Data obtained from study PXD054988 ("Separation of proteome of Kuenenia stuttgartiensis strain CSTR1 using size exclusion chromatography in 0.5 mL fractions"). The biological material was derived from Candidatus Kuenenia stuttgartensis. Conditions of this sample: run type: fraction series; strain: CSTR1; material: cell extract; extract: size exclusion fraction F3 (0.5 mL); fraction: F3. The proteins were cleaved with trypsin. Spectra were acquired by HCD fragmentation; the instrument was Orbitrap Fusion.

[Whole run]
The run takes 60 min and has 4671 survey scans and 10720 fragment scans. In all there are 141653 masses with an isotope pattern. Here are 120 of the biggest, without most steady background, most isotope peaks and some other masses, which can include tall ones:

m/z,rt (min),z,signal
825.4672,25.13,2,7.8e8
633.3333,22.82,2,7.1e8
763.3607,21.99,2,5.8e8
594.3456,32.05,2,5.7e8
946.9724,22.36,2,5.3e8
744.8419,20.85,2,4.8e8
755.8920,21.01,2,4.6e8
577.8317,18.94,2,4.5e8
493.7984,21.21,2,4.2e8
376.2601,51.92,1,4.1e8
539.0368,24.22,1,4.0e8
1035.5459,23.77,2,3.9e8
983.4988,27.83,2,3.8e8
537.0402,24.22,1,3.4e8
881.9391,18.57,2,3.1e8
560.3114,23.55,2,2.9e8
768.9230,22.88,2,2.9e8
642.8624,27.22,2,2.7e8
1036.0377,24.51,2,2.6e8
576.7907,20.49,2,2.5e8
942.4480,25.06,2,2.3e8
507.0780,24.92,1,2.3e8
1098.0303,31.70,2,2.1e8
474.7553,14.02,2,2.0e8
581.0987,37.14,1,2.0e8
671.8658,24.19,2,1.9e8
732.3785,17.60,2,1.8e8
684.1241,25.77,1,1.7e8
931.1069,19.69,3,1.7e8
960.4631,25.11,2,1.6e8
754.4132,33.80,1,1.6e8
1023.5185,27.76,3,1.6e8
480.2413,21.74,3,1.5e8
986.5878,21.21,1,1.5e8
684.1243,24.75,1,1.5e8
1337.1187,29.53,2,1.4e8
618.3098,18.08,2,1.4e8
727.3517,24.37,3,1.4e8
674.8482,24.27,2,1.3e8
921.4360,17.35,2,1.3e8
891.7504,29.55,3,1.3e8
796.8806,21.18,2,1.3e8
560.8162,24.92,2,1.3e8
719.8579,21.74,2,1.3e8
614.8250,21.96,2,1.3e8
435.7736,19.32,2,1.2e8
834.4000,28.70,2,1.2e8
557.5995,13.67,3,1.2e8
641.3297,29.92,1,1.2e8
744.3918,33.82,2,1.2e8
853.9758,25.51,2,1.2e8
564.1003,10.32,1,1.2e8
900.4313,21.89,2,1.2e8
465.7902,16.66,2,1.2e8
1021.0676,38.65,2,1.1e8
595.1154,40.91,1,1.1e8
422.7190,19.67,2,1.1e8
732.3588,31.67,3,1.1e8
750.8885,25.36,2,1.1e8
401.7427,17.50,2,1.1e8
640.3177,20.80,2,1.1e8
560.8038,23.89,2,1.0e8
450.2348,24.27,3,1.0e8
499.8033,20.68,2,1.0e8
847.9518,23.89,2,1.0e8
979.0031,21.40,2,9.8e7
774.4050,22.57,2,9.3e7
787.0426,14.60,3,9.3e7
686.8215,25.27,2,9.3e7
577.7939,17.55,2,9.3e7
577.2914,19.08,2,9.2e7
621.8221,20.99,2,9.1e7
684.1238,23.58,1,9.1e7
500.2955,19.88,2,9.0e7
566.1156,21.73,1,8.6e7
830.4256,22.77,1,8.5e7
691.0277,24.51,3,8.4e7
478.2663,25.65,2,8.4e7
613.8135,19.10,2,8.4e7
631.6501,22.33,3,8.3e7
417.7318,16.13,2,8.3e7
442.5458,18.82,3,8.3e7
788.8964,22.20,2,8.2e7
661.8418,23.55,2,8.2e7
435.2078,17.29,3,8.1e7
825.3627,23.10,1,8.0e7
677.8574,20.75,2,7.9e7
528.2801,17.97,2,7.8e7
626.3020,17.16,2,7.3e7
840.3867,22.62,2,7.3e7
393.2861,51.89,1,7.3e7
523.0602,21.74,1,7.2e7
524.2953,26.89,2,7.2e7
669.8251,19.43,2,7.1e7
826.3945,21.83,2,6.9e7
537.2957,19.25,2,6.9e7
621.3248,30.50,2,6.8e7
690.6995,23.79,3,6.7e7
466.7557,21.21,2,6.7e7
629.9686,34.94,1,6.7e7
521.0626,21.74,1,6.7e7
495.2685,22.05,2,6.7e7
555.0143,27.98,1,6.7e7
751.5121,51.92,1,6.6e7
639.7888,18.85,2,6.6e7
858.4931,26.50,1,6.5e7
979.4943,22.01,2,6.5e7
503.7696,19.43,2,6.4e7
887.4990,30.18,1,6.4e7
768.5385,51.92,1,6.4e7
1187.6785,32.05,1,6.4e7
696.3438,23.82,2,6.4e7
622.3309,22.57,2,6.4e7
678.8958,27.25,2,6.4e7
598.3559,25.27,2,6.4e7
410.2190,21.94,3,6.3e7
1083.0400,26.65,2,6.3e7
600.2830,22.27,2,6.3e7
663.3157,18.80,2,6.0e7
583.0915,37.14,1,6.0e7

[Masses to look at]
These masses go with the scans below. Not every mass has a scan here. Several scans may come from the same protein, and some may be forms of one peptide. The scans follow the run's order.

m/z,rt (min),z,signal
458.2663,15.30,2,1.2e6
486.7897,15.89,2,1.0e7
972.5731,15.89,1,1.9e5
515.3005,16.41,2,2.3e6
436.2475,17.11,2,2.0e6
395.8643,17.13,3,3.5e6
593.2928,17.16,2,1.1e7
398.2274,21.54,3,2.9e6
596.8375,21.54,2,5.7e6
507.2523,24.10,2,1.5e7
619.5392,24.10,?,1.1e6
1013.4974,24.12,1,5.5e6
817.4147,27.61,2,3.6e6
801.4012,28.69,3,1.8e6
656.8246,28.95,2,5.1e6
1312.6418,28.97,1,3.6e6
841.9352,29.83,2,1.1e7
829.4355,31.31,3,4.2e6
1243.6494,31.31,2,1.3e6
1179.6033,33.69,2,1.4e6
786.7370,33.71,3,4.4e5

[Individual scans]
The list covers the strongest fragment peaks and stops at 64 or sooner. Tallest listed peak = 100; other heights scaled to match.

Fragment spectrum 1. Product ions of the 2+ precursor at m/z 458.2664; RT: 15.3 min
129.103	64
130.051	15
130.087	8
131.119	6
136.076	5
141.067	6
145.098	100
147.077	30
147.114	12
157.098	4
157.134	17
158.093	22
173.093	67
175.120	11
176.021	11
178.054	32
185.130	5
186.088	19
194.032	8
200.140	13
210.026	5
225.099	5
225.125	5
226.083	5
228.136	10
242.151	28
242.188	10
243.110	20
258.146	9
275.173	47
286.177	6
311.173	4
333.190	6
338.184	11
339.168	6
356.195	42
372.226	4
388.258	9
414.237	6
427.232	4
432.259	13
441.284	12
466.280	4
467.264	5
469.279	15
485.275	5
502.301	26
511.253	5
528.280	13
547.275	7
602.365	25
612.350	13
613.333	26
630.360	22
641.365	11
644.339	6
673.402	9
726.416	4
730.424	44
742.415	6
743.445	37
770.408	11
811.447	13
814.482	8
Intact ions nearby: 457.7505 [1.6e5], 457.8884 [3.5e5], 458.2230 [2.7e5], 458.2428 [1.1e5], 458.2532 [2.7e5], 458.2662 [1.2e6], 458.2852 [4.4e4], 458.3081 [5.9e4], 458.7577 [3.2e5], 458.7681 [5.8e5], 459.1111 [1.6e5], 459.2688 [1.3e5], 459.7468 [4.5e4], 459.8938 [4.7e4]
Call: TALQNIKQ
Estimated probability: 99%
From: Multifunctional fusion protein (secF, A0A6G7GKN5, Kuenenia stuttgartiensis)
Annotated peaks:
  145.098 a2
  173.093 b2
  275.173 y2
  356.195 LQN internal
  743.445 y6
  147.077 y1
  242.151 LQ internal
  502.301 y4
  613.333 y5-NH3
  630.360 y5
  243.110 QN internal
  157.134 AL-CO internal
  130.051 y1-NH3
  469.279 LQNI internal
  528.280 b5
  200.140 NI-CO internal
  641.365 b6
  242.188 IK internal
  228.136 NI internal
  258.146 y2-NH3
  388.258 y3
  814.482 y7
  414.237 b4
  286.177 b3
  185.130 AL internal
  485.275 y4-NH3
  511.253 b5-NH3
  372.226 y6^2
  726.416 y6-NH3
  427.232 ALQN internal

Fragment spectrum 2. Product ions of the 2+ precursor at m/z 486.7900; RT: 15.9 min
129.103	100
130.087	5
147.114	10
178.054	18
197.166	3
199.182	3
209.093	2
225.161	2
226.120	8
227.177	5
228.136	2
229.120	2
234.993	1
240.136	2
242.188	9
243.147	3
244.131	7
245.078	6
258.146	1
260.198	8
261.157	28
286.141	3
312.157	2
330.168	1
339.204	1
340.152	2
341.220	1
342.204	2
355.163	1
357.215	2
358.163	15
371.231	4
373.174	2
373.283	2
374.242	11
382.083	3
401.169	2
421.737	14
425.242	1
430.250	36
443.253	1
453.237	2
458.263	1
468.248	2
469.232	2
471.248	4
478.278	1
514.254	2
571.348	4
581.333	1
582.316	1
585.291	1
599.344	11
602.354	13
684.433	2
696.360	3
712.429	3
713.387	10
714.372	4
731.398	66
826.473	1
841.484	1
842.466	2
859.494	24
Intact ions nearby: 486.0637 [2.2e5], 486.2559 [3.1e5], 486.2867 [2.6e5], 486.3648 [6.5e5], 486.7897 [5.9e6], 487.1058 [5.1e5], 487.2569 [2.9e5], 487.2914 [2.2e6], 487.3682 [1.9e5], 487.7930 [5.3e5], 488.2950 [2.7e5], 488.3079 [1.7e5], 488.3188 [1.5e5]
Call: IKEDIINK
Estimated probability: 95%
From: Multifunctional fusion protein (secF, A0A6G7GKN5, Kuenenia stuttgartiensis)
Annotated peaks:
  129.103 y1-H2O
  731.398 y6
  430.250 y7^2
  261.157 y2
  859.494 y7
  358.163 EDI internal
  421.737 y7-NH3^2
  602.354 y5
  374.242 y3
  599.344 b5
  713.387 y6-H2O
  147.114 y1
  242.188 b2
  244.131 y2-NH3
  245.078 ED internal
  227.177 II internal
  130.087 y1-NH3
  571.348 a5
  371.231 b3
  471.248 EDII internal
  714.372 y6-NH3
  712.429 b6
  199.182 II-CO internal
  243.147 y2-H2O
  240.136 KE-H2O internal
  373.174 KED internal
  225.161 b2-NH3
  340.152 EDI-H2O internal
  342.204 DII internal
  357.215 y3-NH3
  228.136 IN internal
  229.120 DI internal
  842.466 y7-NH3
  469.232 b4-NH3
  468.248 b4-H2O
  684.433 a6
  258.146 KE internal
  841.484 y7-H2O
  355.163 KED-H2O internal
  581.333 b5-H2O
  341.220 IIN internal
  478.278 p-NH3^2
  826.473 b7
  582.316 b5-NH3

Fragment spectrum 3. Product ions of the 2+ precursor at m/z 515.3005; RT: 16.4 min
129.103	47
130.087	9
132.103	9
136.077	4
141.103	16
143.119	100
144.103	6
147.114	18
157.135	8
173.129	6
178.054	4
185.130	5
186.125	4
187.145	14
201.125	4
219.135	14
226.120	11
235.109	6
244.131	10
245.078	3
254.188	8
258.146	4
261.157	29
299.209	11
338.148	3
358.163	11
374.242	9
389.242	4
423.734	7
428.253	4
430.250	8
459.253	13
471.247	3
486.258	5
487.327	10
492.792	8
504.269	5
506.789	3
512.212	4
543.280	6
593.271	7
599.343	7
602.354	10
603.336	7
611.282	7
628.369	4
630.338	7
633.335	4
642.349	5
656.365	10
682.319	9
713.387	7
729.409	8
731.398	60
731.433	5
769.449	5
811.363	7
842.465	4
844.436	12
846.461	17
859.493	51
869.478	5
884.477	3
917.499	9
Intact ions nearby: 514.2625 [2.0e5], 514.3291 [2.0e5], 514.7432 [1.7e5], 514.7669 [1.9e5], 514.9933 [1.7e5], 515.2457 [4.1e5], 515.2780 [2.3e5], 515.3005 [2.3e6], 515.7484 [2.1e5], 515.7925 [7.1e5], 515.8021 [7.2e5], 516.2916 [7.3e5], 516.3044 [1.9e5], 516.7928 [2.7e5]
Compared with scan 2, this peptide measures about 57.02 Da heavier. Recurring here: scan 2's y1, y2, y3, y5, y6, y7 and y7^2. Moved by the same mass: that scan's b2 to 299.209, b3 to 428.253, b5 to 656.365, b6 to 769.449.
Call: [Carbamidomethyl]-IKEDIINK
Estimated probability: 85%
From: Multifunctional fusion protein (secF, A0A6G7GKN5, Kuenenia stuttgartiensis)
Annotated peaks:
  143.119 a1
  731.398 y6
  859.493 y7
  129.103 y1-H2O
  261.157 y2
  147.114 y1
  299.209 b2
  358.163 EDI internal
  244.131 y2-NH3
  656.365 b5
  602.354 y5
  487.327 y4
  374.242 y3
  130.087 y1-NH3
  430.250 y7^2
  713.387 y6-H2O
  543.280 b4
  486.258 KEDI internal
  769.449 b6
  428.253 b3
  842.465 y7-NH3
  258.146 KE internal
  628.369 a5
  471.247 EDII internal
  506.789 p-NH3^2
  245.078 ED internal

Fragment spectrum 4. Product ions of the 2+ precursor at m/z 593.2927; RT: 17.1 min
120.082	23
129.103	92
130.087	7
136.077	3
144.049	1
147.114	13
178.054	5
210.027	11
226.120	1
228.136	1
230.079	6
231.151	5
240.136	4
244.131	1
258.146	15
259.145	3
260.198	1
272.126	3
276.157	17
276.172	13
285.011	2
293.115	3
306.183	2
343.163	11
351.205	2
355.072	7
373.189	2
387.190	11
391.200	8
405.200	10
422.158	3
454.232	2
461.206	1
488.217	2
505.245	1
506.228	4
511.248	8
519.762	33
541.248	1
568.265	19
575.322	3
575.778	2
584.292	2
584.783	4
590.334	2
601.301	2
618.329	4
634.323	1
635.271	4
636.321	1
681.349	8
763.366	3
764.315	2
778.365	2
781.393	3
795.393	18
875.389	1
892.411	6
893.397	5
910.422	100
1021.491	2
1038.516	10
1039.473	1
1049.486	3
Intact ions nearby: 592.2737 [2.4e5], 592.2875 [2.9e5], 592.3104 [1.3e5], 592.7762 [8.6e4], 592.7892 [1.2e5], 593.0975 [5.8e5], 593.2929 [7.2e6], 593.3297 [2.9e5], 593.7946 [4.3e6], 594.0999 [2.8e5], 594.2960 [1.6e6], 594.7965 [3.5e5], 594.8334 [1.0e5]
Call: FKDNLYEEK
Estimated probability: 99%
From: Multifunctional fusion protein (secF, A0A6G7GKN5, Kuenenia stuttgartiensis)
Annotated peaks:
  129.103 y1-H2O
  519.762 y8^2
  120.082 F immonium
  568.265 y4
  795.393 y6
  276.157 y2
  258.146 y2-H2O
  147.114 y1
  276.172 b2
  343.163 DNL internal
  387.190 y3-H2O
  1038.516 y8
  405.200 y3
  391.200 b3
  681.349 y5
  511.248 y8-NH3^2
  130.087 y1-NH3
  230.079 DN internal
  506.228 DNLY internal
  584.783 p-NH3^2
  618.329 b5
  136.077 Y immonium
  259.145 b2-NH3
  293.115 YE internal
  422.158 YEE internal
  781.393 b6
  488.217 b4-NH3
  584.292 p-H2O^2
  601.301 b5-NH3
  590.334 a5
  1021.491 y8-NH3
  778.365 y6-NH3
  373.189 b3-H2O
  1039.473 b8
  244.131 KD internal
  505.245 b4
  228.136 NL internal

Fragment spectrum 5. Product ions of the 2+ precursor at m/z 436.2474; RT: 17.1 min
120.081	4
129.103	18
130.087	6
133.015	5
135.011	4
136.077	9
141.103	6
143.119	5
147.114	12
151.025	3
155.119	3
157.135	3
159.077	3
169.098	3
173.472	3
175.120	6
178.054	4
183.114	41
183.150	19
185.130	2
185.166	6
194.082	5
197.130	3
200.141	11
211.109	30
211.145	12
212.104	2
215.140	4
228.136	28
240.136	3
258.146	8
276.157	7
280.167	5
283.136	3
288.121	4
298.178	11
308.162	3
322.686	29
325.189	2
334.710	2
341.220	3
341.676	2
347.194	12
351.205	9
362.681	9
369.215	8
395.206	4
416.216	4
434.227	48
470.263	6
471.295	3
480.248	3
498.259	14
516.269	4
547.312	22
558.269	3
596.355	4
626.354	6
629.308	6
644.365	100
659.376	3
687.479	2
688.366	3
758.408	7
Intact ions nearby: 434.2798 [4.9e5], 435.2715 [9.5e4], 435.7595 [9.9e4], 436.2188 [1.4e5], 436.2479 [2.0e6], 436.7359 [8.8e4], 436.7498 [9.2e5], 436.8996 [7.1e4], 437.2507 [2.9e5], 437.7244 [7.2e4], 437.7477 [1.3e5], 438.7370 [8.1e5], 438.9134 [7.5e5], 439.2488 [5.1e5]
Call: LNPLSAEK
Estimated probability: 99%
From: Multifunctional fusion protein (secF, A0A6G7GKN5, Kuenenia stuttgartiensis)
Annotated peaks:
  644.365 y6
  434.227 y4
  211.109 b2-NH3
  322.686 y6^2
  228.136 b2
  547.312 y5
  183.150 PL-CO internal
  129.103 y1-H2O
  498.259 PLSAE internal
  211.145 PL internal
  347.194 y3
  147.114 y1
  200.141 a2
  298.178 PLS internal
  258.146 y2-H2O
  369.215 PLSA internal
  276.157 y2
  758.408 y7
  626.354 y6-H2O
  130.087 y1-NH3
  280.167 PLS-H2O internal
  288.121 SAE internal
  416.216 y4-H2O
  159.077 SA internal
  308.162 b3-NH3
  325.189 b3
  212.104 NP internal

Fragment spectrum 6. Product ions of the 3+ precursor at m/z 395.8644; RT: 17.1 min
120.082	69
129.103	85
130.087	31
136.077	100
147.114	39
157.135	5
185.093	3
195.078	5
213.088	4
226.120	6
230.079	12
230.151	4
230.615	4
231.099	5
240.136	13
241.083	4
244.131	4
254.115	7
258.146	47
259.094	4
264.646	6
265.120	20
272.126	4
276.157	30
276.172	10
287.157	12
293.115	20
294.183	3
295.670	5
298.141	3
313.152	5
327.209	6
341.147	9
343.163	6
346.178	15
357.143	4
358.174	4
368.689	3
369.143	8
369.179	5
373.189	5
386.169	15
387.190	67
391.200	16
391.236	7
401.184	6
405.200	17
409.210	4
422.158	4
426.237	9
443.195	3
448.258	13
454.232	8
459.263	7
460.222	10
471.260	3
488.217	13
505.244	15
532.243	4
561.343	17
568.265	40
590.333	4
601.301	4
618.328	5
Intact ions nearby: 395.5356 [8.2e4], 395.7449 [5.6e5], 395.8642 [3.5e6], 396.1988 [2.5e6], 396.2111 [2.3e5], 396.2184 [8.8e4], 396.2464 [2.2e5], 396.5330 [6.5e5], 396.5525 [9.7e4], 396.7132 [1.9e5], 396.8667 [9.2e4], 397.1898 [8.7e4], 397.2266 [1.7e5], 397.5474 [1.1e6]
The same neutral mass as scan 4, in a different charge state and at about the same time. The peaks in common include that scan's b2, b3, b4, b5, y1, y2, y3 and y4.
Call: FKDNLYEEK
Estimated probability: 99%
From: Multifunctional fusion protein (secF, A0A6G7GKN5, Kuenenia stuttgartiensis)
Annotated peaks:
  136.077 Y immonium
  129.103 y1-H2O
  120.082 F immonium
  387.190 y3-H2O
  258.146 y2-H2O
  568.265 y4
  147.114 y1
  130.087 y1-NH3
  276.157 y2
  293.115 YE internal
  265.120 YE-CO internal
  405.200 y3
  391.200 b3
  505.244 b4
  488.217 b4-NH3
  230.079 DN internal
  276.172 b2
  343.163 DNL internal
  231.099 EE-CO internal
  618.328 b5
  373.189 b3-H2O
  601.301 b5-NH3
  241.083 EE-H2O internal
  259.094 EE internal
  358.174 KDN internal
  422.158 YEE internal
  244.131 KD internal
  590.333 a5
  471.260 KDNL internal

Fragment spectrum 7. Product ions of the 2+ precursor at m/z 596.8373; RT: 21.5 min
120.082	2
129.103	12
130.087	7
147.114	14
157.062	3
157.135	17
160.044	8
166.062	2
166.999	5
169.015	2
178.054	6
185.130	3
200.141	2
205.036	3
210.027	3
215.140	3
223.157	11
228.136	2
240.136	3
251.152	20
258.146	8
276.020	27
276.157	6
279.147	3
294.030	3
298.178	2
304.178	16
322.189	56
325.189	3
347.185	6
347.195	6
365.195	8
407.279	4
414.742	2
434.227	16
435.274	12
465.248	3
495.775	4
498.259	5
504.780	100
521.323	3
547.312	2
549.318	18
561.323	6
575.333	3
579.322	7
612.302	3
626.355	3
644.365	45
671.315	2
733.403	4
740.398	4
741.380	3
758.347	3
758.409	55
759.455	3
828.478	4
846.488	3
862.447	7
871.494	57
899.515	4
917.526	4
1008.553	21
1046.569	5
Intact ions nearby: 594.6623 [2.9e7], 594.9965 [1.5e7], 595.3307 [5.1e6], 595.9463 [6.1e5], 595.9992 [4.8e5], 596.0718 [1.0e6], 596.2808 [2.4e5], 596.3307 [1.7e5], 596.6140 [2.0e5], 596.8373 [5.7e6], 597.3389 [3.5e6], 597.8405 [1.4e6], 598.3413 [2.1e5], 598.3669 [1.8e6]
Relative to scan 5, the neutral mass is about 321.18 Da heavier. The peaks in common include scan 5's y1, y2, y3, y4, y5, y6 and y7. Moved by the same mass: scan 5's b2 to 549.318 (b5 here).
Call: AIHLNPLSAEK
Estimated probability: 99%
From: Multifunctional fusion protein (secF, A0A6G7GKN5, Kuenenia stuttgartiensis)
Annotated peaks:
  504.780 y9^2
  871.494 y8
  322.189 b3
  758.409 y7
  644.365 y6
  1008.553 y9
  251.152 IH internal
  549.318 b5
  157.135 a2
  304.178 b3-H2O
  434.227 y4
  147.114 y1
  435.274 b4
  129.103 y1-H2O
  223.157 IH-CO internal
  365.195 HLN internal
  258.146 y2-H2O
  130.087 y1-NH3
  347.195 y3
  276.157 y2
  561.323 y10^2
  1046.569 b10
  498.259 PLSAE internal
  495.775 y9-H2O^2
  740.398 y7-H2O
  917.526 b9
  899.515 b9-H2O
  828.478 b8-H2O
  407.279 a4
  759.455 b7
  325.189 LNP internal
  846.488 b8
  626.355 y6-H2O
  521.323 a5
  741.380 y7-NH3
  185.130 b2
  414.742 b8-H2O^2
  547.312 y5
  228.136 LN internal
  298.178 PLS internal
  200.141 LN-CO internal

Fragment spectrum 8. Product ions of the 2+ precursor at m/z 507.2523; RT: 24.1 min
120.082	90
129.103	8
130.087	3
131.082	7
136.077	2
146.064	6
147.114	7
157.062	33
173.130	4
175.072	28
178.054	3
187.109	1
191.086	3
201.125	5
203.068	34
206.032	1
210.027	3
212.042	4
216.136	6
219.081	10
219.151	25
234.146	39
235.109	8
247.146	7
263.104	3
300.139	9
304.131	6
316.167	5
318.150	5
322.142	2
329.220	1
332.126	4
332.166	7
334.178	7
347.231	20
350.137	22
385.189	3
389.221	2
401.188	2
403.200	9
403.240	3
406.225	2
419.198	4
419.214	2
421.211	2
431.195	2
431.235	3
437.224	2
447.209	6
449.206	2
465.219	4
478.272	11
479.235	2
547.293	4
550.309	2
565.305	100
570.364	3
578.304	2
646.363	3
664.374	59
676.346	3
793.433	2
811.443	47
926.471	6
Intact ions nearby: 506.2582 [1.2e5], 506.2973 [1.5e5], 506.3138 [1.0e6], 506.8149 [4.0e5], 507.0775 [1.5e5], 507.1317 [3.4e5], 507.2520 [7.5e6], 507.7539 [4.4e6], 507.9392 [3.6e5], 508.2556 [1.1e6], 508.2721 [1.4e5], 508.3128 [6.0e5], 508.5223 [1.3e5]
Call: SDFVSMISK
Estimated probability: 99%
From: Multifunctional fusion protein (secF, A0A6G7GKN5, Kuenenia stuttgartiensis)
Annotated peaks:
  565.305 y5
  120.082 F immonium
  664.374 y6
  811.443 y7
  234.146 y2
  203.068 b2
  175.072 a2
  219.151 FV-CO internal
  350.137 b3
  347.231 y3
  478.272 y4
  219.081 SM internal
  300.139 VSM-H2O internal
  235.109 DF-CO internal
  129.103 y1-H2O
  147.114 y1
  247.146 FV internal
  332.166 SMI internal
  334.178 FVS internal
  216.136 y2-H2O
  926.471 y8
  318.150 VSM internal
  201.125 IS internal
  316.167 FVS-H2O internal
  465.219 FVSM internal
  173.130 IS-CO internal
  547.293 y5-H2O
  419.198 SMIS internal
  332.126 b3-H2O
  263.104 DF internal
  191.086 SM-CO internal
  130.087 y1-NH3
  646.363 y6-H2O
  431.235 VSMI internal
  322.142 a3
  793.433 y7-H2O
  421.211 a4
  431.195 b4-H2O
  449.206 b4
  406.225 y7^2
  329.220 y3-H2O
  187.109 VS internal

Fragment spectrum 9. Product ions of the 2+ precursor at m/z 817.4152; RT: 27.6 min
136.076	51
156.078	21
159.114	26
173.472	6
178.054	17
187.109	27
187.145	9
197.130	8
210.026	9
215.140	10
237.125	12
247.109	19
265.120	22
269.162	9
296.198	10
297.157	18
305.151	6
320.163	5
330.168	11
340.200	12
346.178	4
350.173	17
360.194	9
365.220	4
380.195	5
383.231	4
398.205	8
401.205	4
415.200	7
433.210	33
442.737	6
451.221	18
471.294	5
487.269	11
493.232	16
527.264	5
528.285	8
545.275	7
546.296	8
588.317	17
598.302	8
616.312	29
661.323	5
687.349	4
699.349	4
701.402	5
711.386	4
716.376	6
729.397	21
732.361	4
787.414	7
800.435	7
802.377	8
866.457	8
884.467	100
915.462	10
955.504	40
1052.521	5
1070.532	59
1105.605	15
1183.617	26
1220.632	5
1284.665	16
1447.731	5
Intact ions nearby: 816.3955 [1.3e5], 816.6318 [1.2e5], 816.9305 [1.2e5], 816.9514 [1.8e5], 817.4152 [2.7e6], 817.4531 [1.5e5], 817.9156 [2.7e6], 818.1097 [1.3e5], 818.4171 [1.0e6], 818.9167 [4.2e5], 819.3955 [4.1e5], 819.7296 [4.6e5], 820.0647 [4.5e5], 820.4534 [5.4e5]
Call: SVYTLDAPAQTFAIH
Estimated probability: 99%
From: Multifunctional fusion protein (secF, A0A6G7GKN5, Kuenenia stuttgartiensis)
Annotated peaks:
  884.467 y8
  1070.532 y10
  136.076 Y immonium
  955.504 y9
  433.210 b4-H2O
  616.312 PAQTFA internal
  187.109 b2
  159.114 a2
  1183.617 y11
  265.120 YT internal
  156.078 y1
  247.109 YT-H2O internal
  451.221 b4
  297.157 PAQ internal
  350.173 b3
  588.317 y5
  493.232 YTLD internal
  1284.665 y12
  237.125 YT-CO internal
  340.200 y3
  330.168 TLD internal
  487.269 y4
  215.140 TL internal
  187.145 TL-CO internal
  269.162 y2
  866.457 y8-H2O
  197.130 TL-H2O internal
  546.296 b5-H2O
  398.205 PAQT internal
  545.275 PAQTF internal
  787.414 y7
  442.737 y8^2
  716.376 y6
  1052.521 y10-H2O
  1447.731 y13
  661.323 b6-H2O
  320.163 TFA internal
  401.205 TLDA internal
  732.361 b7-H2O
  699.349 y6-NH3

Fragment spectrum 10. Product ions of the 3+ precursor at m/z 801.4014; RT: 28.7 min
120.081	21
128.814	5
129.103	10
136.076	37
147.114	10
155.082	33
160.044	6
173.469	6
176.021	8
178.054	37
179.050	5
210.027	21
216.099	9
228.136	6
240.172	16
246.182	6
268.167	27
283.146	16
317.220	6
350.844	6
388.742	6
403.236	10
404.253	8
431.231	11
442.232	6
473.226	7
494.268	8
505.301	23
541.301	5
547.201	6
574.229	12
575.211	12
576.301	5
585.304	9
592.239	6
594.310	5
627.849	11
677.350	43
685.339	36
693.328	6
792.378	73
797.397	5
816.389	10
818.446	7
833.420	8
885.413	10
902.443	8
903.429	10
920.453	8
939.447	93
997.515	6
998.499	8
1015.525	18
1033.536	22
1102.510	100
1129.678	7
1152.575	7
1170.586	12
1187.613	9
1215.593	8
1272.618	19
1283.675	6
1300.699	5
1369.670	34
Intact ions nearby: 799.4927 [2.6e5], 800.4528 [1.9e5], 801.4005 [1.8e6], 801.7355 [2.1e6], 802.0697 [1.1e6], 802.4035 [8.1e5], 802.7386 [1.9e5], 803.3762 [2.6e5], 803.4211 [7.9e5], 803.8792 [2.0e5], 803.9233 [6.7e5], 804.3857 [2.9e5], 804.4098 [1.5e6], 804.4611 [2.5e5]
Call: QSFNDKISLPGIYFDGDTSAVK
Estimated probability: 99%
From: Multifunctional fusion protein (secF, A0A6G7GKN5, Kuenenia stuttgartiensis)
Annotated peaks:
  1102.510 y10
  939.447 y9
  792.378 y8
  677.350 y7
  136.076 Y immonium
  685.339 y13^2
  1369.670 y13
  155.082 PG internal
  268.167 LPG internal
  505.301 y5
  1033.536 b9
  120.081 F immonium
  1272.618 y12
  1015.525 b9-H2O
  574.229 b5-H2O
  1170.586 b11-NH3
  575.211 b5-NH3
  431.231 PGIY internal
  129.103 y1-H2O
  816.389 b7-NH3
  147.114 y1
  903.429 b8-NH3
  1187.613 b11
  585.304 b11-H2O^2
  216.099 b2
  404.253 y4
  920.453 b8
  1215.593 y11
  902.443 b8-H2O
  833.420 b7
  693.328 PGIYFD internal
  246.182 y2
  317.220 y3
  592.239 b5
  1283.675 b12-NH3
  1300.699 b12
  594.310 b11^2

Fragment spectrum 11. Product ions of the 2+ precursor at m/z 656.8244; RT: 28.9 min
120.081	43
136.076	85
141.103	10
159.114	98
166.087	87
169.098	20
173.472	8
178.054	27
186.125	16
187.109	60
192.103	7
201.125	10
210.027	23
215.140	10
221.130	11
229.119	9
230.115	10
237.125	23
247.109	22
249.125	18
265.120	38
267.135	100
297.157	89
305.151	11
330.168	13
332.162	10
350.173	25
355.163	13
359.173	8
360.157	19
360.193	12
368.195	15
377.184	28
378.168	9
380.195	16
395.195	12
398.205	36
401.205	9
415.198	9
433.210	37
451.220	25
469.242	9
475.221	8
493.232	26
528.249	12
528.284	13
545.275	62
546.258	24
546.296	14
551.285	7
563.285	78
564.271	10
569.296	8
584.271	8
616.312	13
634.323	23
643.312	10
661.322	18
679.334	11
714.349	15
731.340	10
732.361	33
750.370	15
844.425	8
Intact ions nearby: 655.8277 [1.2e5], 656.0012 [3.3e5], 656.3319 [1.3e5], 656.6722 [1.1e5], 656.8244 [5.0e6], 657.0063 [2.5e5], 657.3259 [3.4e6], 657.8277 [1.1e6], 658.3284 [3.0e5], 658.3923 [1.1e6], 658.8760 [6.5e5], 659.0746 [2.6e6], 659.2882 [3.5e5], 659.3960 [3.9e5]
Against scan 9, this peptide measures about 321.18 Da lighter. Recurring here: that scan's b2, b3 and b4. Moved by the same mass: that scan's y4 to 166.087 (y1 here), y5 to 267.135 (y2 here), y6 to 395.195 (y3 here), y8 to 563.285 (y5 here), y9 to 634.323 (y6 here).
Call: SVYTLDAPAQTF
Estimated probability: 99%
From: Multifunctional fusion protein (secF, A0A6G7GKN5, Kuenenia stuttgartiensis)
Annotated peaks:
  267.135 y2
  159.114 a2
  297.157 PAQ internal
  166.087 y1
  136.076 Y immonium
  563.285 y5
  545.275 y5-H2O
  187.109 b2
  120.081 F immonium
  265.120 YT internal
  433.210 b4-H2O
  398.205 PAQT internal
  732.361 b7-H2O
  377.184 y3-H2O
  493.232 YTLD internal
  350.173 b3
  451.220 b4
  546.258 y5-NH3
  634.323 y6
  237.125 YT-CO internal
  247.109 YT-H2O internal
  169.098 b2-H2O
  249.125 y2-H2O
  661.322 b6-H2O
  368.195 APAQ internal
  750.370 b7
  546.296 b5-H2O
  330.168 TLD internal
  355.163 DAPA internal
  616.312 y6-H2O
  395.195 y3
  679.334 b6
  731.340 y7-H2O
  230.115 QT internal
  332.162 b3-H2O
  201.125 LD-CO internal
  215.140 TL internal
  229.119 LD internal
  401.205 TLDA internal
  378.168 y3-NH3
  844.425 y8-H2O

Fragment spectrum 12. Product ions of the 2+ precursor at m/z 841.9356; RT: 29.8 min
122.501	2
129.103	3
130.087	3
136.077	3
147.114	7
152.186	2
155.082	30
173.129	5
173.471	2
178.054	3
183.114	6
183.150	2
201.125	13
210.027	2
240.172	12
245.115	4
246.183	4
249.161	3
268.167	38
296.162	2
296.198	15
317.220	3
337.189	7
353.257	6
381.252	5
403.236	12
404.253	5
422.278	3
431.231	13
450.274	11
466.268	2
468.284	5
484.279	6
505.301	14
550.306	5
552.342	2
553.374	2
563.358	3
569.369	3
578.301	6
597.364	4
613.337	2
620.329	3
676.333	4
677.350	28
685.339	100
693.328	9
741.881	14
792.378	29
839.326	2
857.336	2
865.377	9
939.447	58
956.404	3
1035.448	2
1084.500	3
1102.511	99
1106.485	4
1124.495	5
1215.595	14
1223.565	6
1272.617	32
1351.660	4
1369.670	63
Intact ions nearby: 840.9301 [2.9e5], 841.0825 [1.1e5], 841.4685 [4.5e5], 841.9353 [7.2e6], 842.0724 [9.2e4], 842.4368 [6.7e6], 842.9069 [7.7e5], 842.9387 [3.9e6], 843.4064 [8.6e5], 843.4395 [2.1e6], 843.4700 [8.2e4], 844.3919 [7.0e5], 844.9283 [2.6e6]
Relative to scan 10, this peptide measures about 719.33 Da lighter. Shared peaks include that scan's y7, y8, y9, y10, y11, y12, y13 and y13^2. Shifted by that mass: that scan's b8 to 201.125 (b2 here), b11 to 468.284 (b5 here).
Call: ISLPGIYFDGDTSAVK
Estimated probability: 99%
From: Multifunctional fusion protein (secF, A0A6G7GKN5, Kuenenia stuttgartiensis)
Annotated peaks:
  685.339 y13^2
  1102.511 y10
  1369.670 y13
  939.447 y9
  268.167 LPG internal
  1272.617 y12
  155.082 PG internal
  792.378 y8
  677.350 y7
  296.198 b3-H2O
  741.881 y14^2
  505.301 y5
  1215.595 y11
  431.231 PGIY internal
  201.125 b2
  450.274 b5-H2O
  693.328 PGIYFD internal
  147.114 y1
  183.114 b2-H2O
  578.301 PGIYF internal
  468.284 b5
  404.253 y4
  173.129 a2
  381.252 LPGI internal
  676.333 y13-H2O^2
  246.183 y2
  1351.660 y13-H2O
  136.077 Y immonium
  1084.500 y10-H2O
  317.220 y3
  563.358 b6-H2O
  129.103 y1-H2O
  130.087 y1-NH3
  620.329 y6

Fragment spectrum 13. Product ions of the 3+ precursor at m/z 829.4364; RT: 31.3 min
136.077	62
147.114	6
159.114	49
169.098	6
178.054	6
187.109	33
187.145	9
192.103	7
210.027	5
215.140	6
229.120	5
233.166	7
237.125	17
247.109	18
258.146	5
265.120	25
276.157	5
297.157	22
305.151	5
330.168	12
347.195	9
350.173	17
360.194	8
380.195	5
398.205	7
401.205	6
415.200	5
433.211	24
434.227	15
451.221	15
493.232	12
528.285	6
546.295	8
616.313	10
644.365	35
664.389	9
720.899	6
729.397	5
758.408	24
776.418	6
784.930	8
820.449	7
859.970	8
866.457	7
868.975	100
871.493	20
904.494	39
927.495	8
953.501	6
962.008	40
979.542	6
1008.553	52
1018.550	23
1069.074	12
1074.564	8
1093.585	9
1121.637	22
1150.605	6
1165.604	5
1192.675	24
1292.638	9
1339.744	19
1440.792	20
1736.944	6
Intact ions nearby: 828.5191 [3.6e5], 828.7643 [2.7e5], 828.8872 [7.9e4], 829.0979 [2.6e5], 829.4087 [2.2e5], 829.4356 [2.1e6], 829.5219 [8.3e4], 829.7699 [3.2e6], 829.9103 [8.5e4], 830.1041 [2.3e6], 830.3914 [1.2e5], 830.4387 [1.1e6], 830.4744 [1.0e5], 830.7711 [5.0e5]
Against scan 9, this peptide measures about 852.47 Da heavier. The peaks in common include scan 9's b2, b3 and b4. Shifted by that mass: scan 9's y1 to 1008.553 (y9 here), y2 to 1121.637 (y10 here), y3 to 1192.675 (y11 here), y4 to 1339.744 (y12 here), y5 to 1440.792 (y13 here).
Call: SVYTLDAPAQTFAIHLNPLSAEK
Estimated probability: 99%
From: Multifunctional fusion protein (secF, A0A6G7GKN5, Kuenenia stuttgartiensis)
Annotated peaks:
  868.975 y16^2
  136.077 Y immonium
  1008.553 y9
  159.114 a2
  962.008 y18^2
  904.494 y17^2
  644.365 y6
  187.109 b2
  265.120 YT internal
  1192.675 y11
  433.211 b4-H2O
  758.408 y7
  1018.550 y19^2
  1121.637 y10
  297.157 PAQ internal
  871.493 y8
  1440.792 y13
  1339.744 y12
  247.109 YT-H2O internal
  237.125 YT-CO internal
  350.173 b3
  434.227 y4
  451.221 b4
  330.168 y3-NH3
  493.232 YTLD internal
  1069.074 y20^2
  616.313 PAQTFA internal
  347.195 y3
  187.145 TL-CO internal
  859.970 y16-H2O^2
  546.295 b5-H2O
  784.930 y14^2
  398.205 PAQT internal
  820.449 y15^2
  720.899 y13^2
  953.501 y18-NH3^2
  776.418 y14-NH3^2
  1736.944 y16
  1150.605 y21^2
  401.205 TLDA internal
  169.098 b2-H2O
  147.114 y1
  215.140 TL internal
  276.157 y2
  258.146 y2-H2O
  229.120 LD internal

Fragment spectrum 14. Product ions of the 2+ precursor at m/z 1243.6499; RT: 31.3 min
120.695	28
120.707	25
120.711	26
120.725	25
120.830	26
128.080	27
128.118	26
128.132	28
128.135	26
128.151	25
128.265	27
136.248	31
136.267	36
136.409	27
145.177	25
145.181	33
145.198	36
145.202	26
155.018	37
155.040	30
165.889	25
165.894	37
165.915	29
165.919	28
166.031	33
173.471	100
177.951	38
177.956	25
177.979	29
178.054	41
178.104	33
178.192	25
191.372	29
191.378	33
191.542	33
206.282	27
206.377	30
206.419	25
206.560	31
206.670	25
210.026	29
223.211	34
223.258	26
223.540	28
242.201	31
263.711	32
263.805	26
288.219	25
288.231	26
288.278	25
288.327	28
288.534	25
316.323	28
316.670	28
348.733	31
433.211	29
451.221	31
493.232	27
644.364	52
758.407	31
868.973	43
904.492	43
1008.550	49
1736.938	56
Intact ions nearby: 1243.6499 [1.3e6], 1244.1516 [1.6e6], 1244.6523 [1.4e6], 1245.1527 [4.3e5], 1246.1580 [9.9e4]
Same neutral mass as scan 13, in a different charge state and at about the same time. Shared peaks include that scan's b4, y6, y7, y9, y16, y16^2 and y17^2.
Call: SVYTLDAPAQTFAIHLNPLSAEK
Estimated probability: 90%
From: Multifunctional fusion protein (secF, A0A6G7GKN5, Kuenenia stuttgartiensis)
Annotated peaks:
  1736.938 y16
  644.364 y6
  1008.550 y9
  904.492 y17^2
  868.973 y16^2
  451.221 b4
  758.407 y7
  433.211 b4-H2O

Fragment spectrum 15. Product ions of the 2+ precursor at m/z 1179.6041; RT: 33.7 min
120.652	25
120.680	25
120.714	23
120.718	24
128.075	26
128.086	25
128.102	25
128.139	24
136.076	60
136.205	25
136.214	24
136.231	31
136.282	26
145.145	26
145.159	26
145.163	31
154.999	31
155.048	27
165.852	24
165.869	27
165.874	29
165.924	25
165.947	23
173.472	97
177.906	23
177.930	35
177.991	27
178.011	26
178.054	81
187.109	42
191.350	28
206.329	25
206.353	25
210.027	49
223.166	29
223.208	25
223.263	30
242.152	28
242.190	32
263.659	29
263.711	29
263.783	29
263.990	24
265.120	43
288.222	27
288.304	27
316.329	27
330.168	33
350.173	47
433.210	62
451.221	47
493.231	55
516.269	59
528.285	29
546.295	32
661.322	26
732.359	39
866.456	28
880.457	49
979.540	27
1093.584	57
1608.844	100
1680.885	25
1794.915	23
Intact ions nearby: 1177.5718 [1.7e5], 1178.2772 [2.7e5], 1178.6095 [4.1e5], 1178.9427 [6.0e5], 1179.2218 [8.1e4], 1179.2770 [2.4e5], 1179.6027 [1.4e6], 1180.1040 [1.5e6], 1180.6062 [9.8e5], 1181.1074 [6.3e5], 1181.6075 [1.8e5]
Against scan 14, this peptide measures about 128.09 Da lighter. The peaks in common include scan 14's b4. Moved by the same mass: scan 14's y6 to 516.269 (y5 here), y9 to 880.457 (y8 here), y16 to 1608.844 (y15 here).
Call: SVYTLDAPAQTFAIHLNPLSAE
Estimated probability: 90%
From: Multifunctional fusion protein (secF, A0A6G7GKN5, Kuenenia stuttgartiensis)
Annotated peaks:
  1608.844 y15
  433.210 b4-H2O
  136.076 Y immonium
  516.269 y5
  493.231 YTLD internal
  880.457 y8
  451.221 b4
  350.173 b3
  187.109 b2
  732.359 b7-H2O
  330.168 TLD internal
  546.295 b5-H2O
  661.322 b6-H2O
  1794.915 y17

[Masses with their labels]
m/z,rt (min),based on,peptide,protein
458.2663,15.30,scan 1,TALQNIKQ,secF
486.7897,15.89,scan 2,IKEDIINK,secF
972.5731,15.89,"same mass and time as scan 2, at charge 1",IKEDIINK,secF
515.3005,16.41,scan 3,[Carbamidomethyl]-IKEDIINK,secF
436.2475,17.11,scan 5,LNPLSAEK,secF
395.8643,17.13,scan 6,FKDNLYEEK,secF
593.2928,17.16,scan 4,FKDNLYEEK,secF
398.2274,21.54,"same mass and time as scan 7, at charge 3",AIHLNPLSAEK,secF
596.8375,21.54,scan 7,AIHLNPLSAEK,secF
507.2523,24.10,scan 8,SDFVSMISK,secF
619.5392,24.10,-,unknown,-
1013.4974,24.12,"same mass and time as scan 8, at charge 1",SDFVSMISK,secF
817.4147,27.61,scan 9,SVYTLDAPAQTFAIH,secF
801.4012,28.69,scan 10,QSFNDKISLPGIYFDGDTSAVK,secF
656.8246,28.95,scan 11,SVYTLDAPAQTF,secF
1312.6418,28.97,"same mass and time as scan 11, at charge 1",SVYTLDAPAQTF,secF
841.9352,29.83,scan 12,ISLPGIYFDGDTSAVK,secF
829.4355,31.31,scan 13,SVYTLDAPAQTFAIHLNPLSAEK,secF
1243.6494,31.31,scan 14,SVYTLDAPAQTFAIHLNPLSAEK,secF
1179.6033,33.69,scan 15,SVYTLDAPAQTFAIHLNPLSAE,secF
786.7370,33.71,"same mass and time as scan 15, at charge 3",SVYTLDAPAQTFAIHLNPLSAE,secF

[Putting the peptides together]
- Scans 1, 2, 3, 4, 5, 6, 7, 8, 9, 10, 11, 12, 13, 14 and 15: 12 peptides of Multifunctional fusion protein (secF, A0A6G7GKN5, Kuenenia stuttgartiensis). These scans cover residues 779-807, 817-825, 835-857 and 862-878 of its 1158 residues.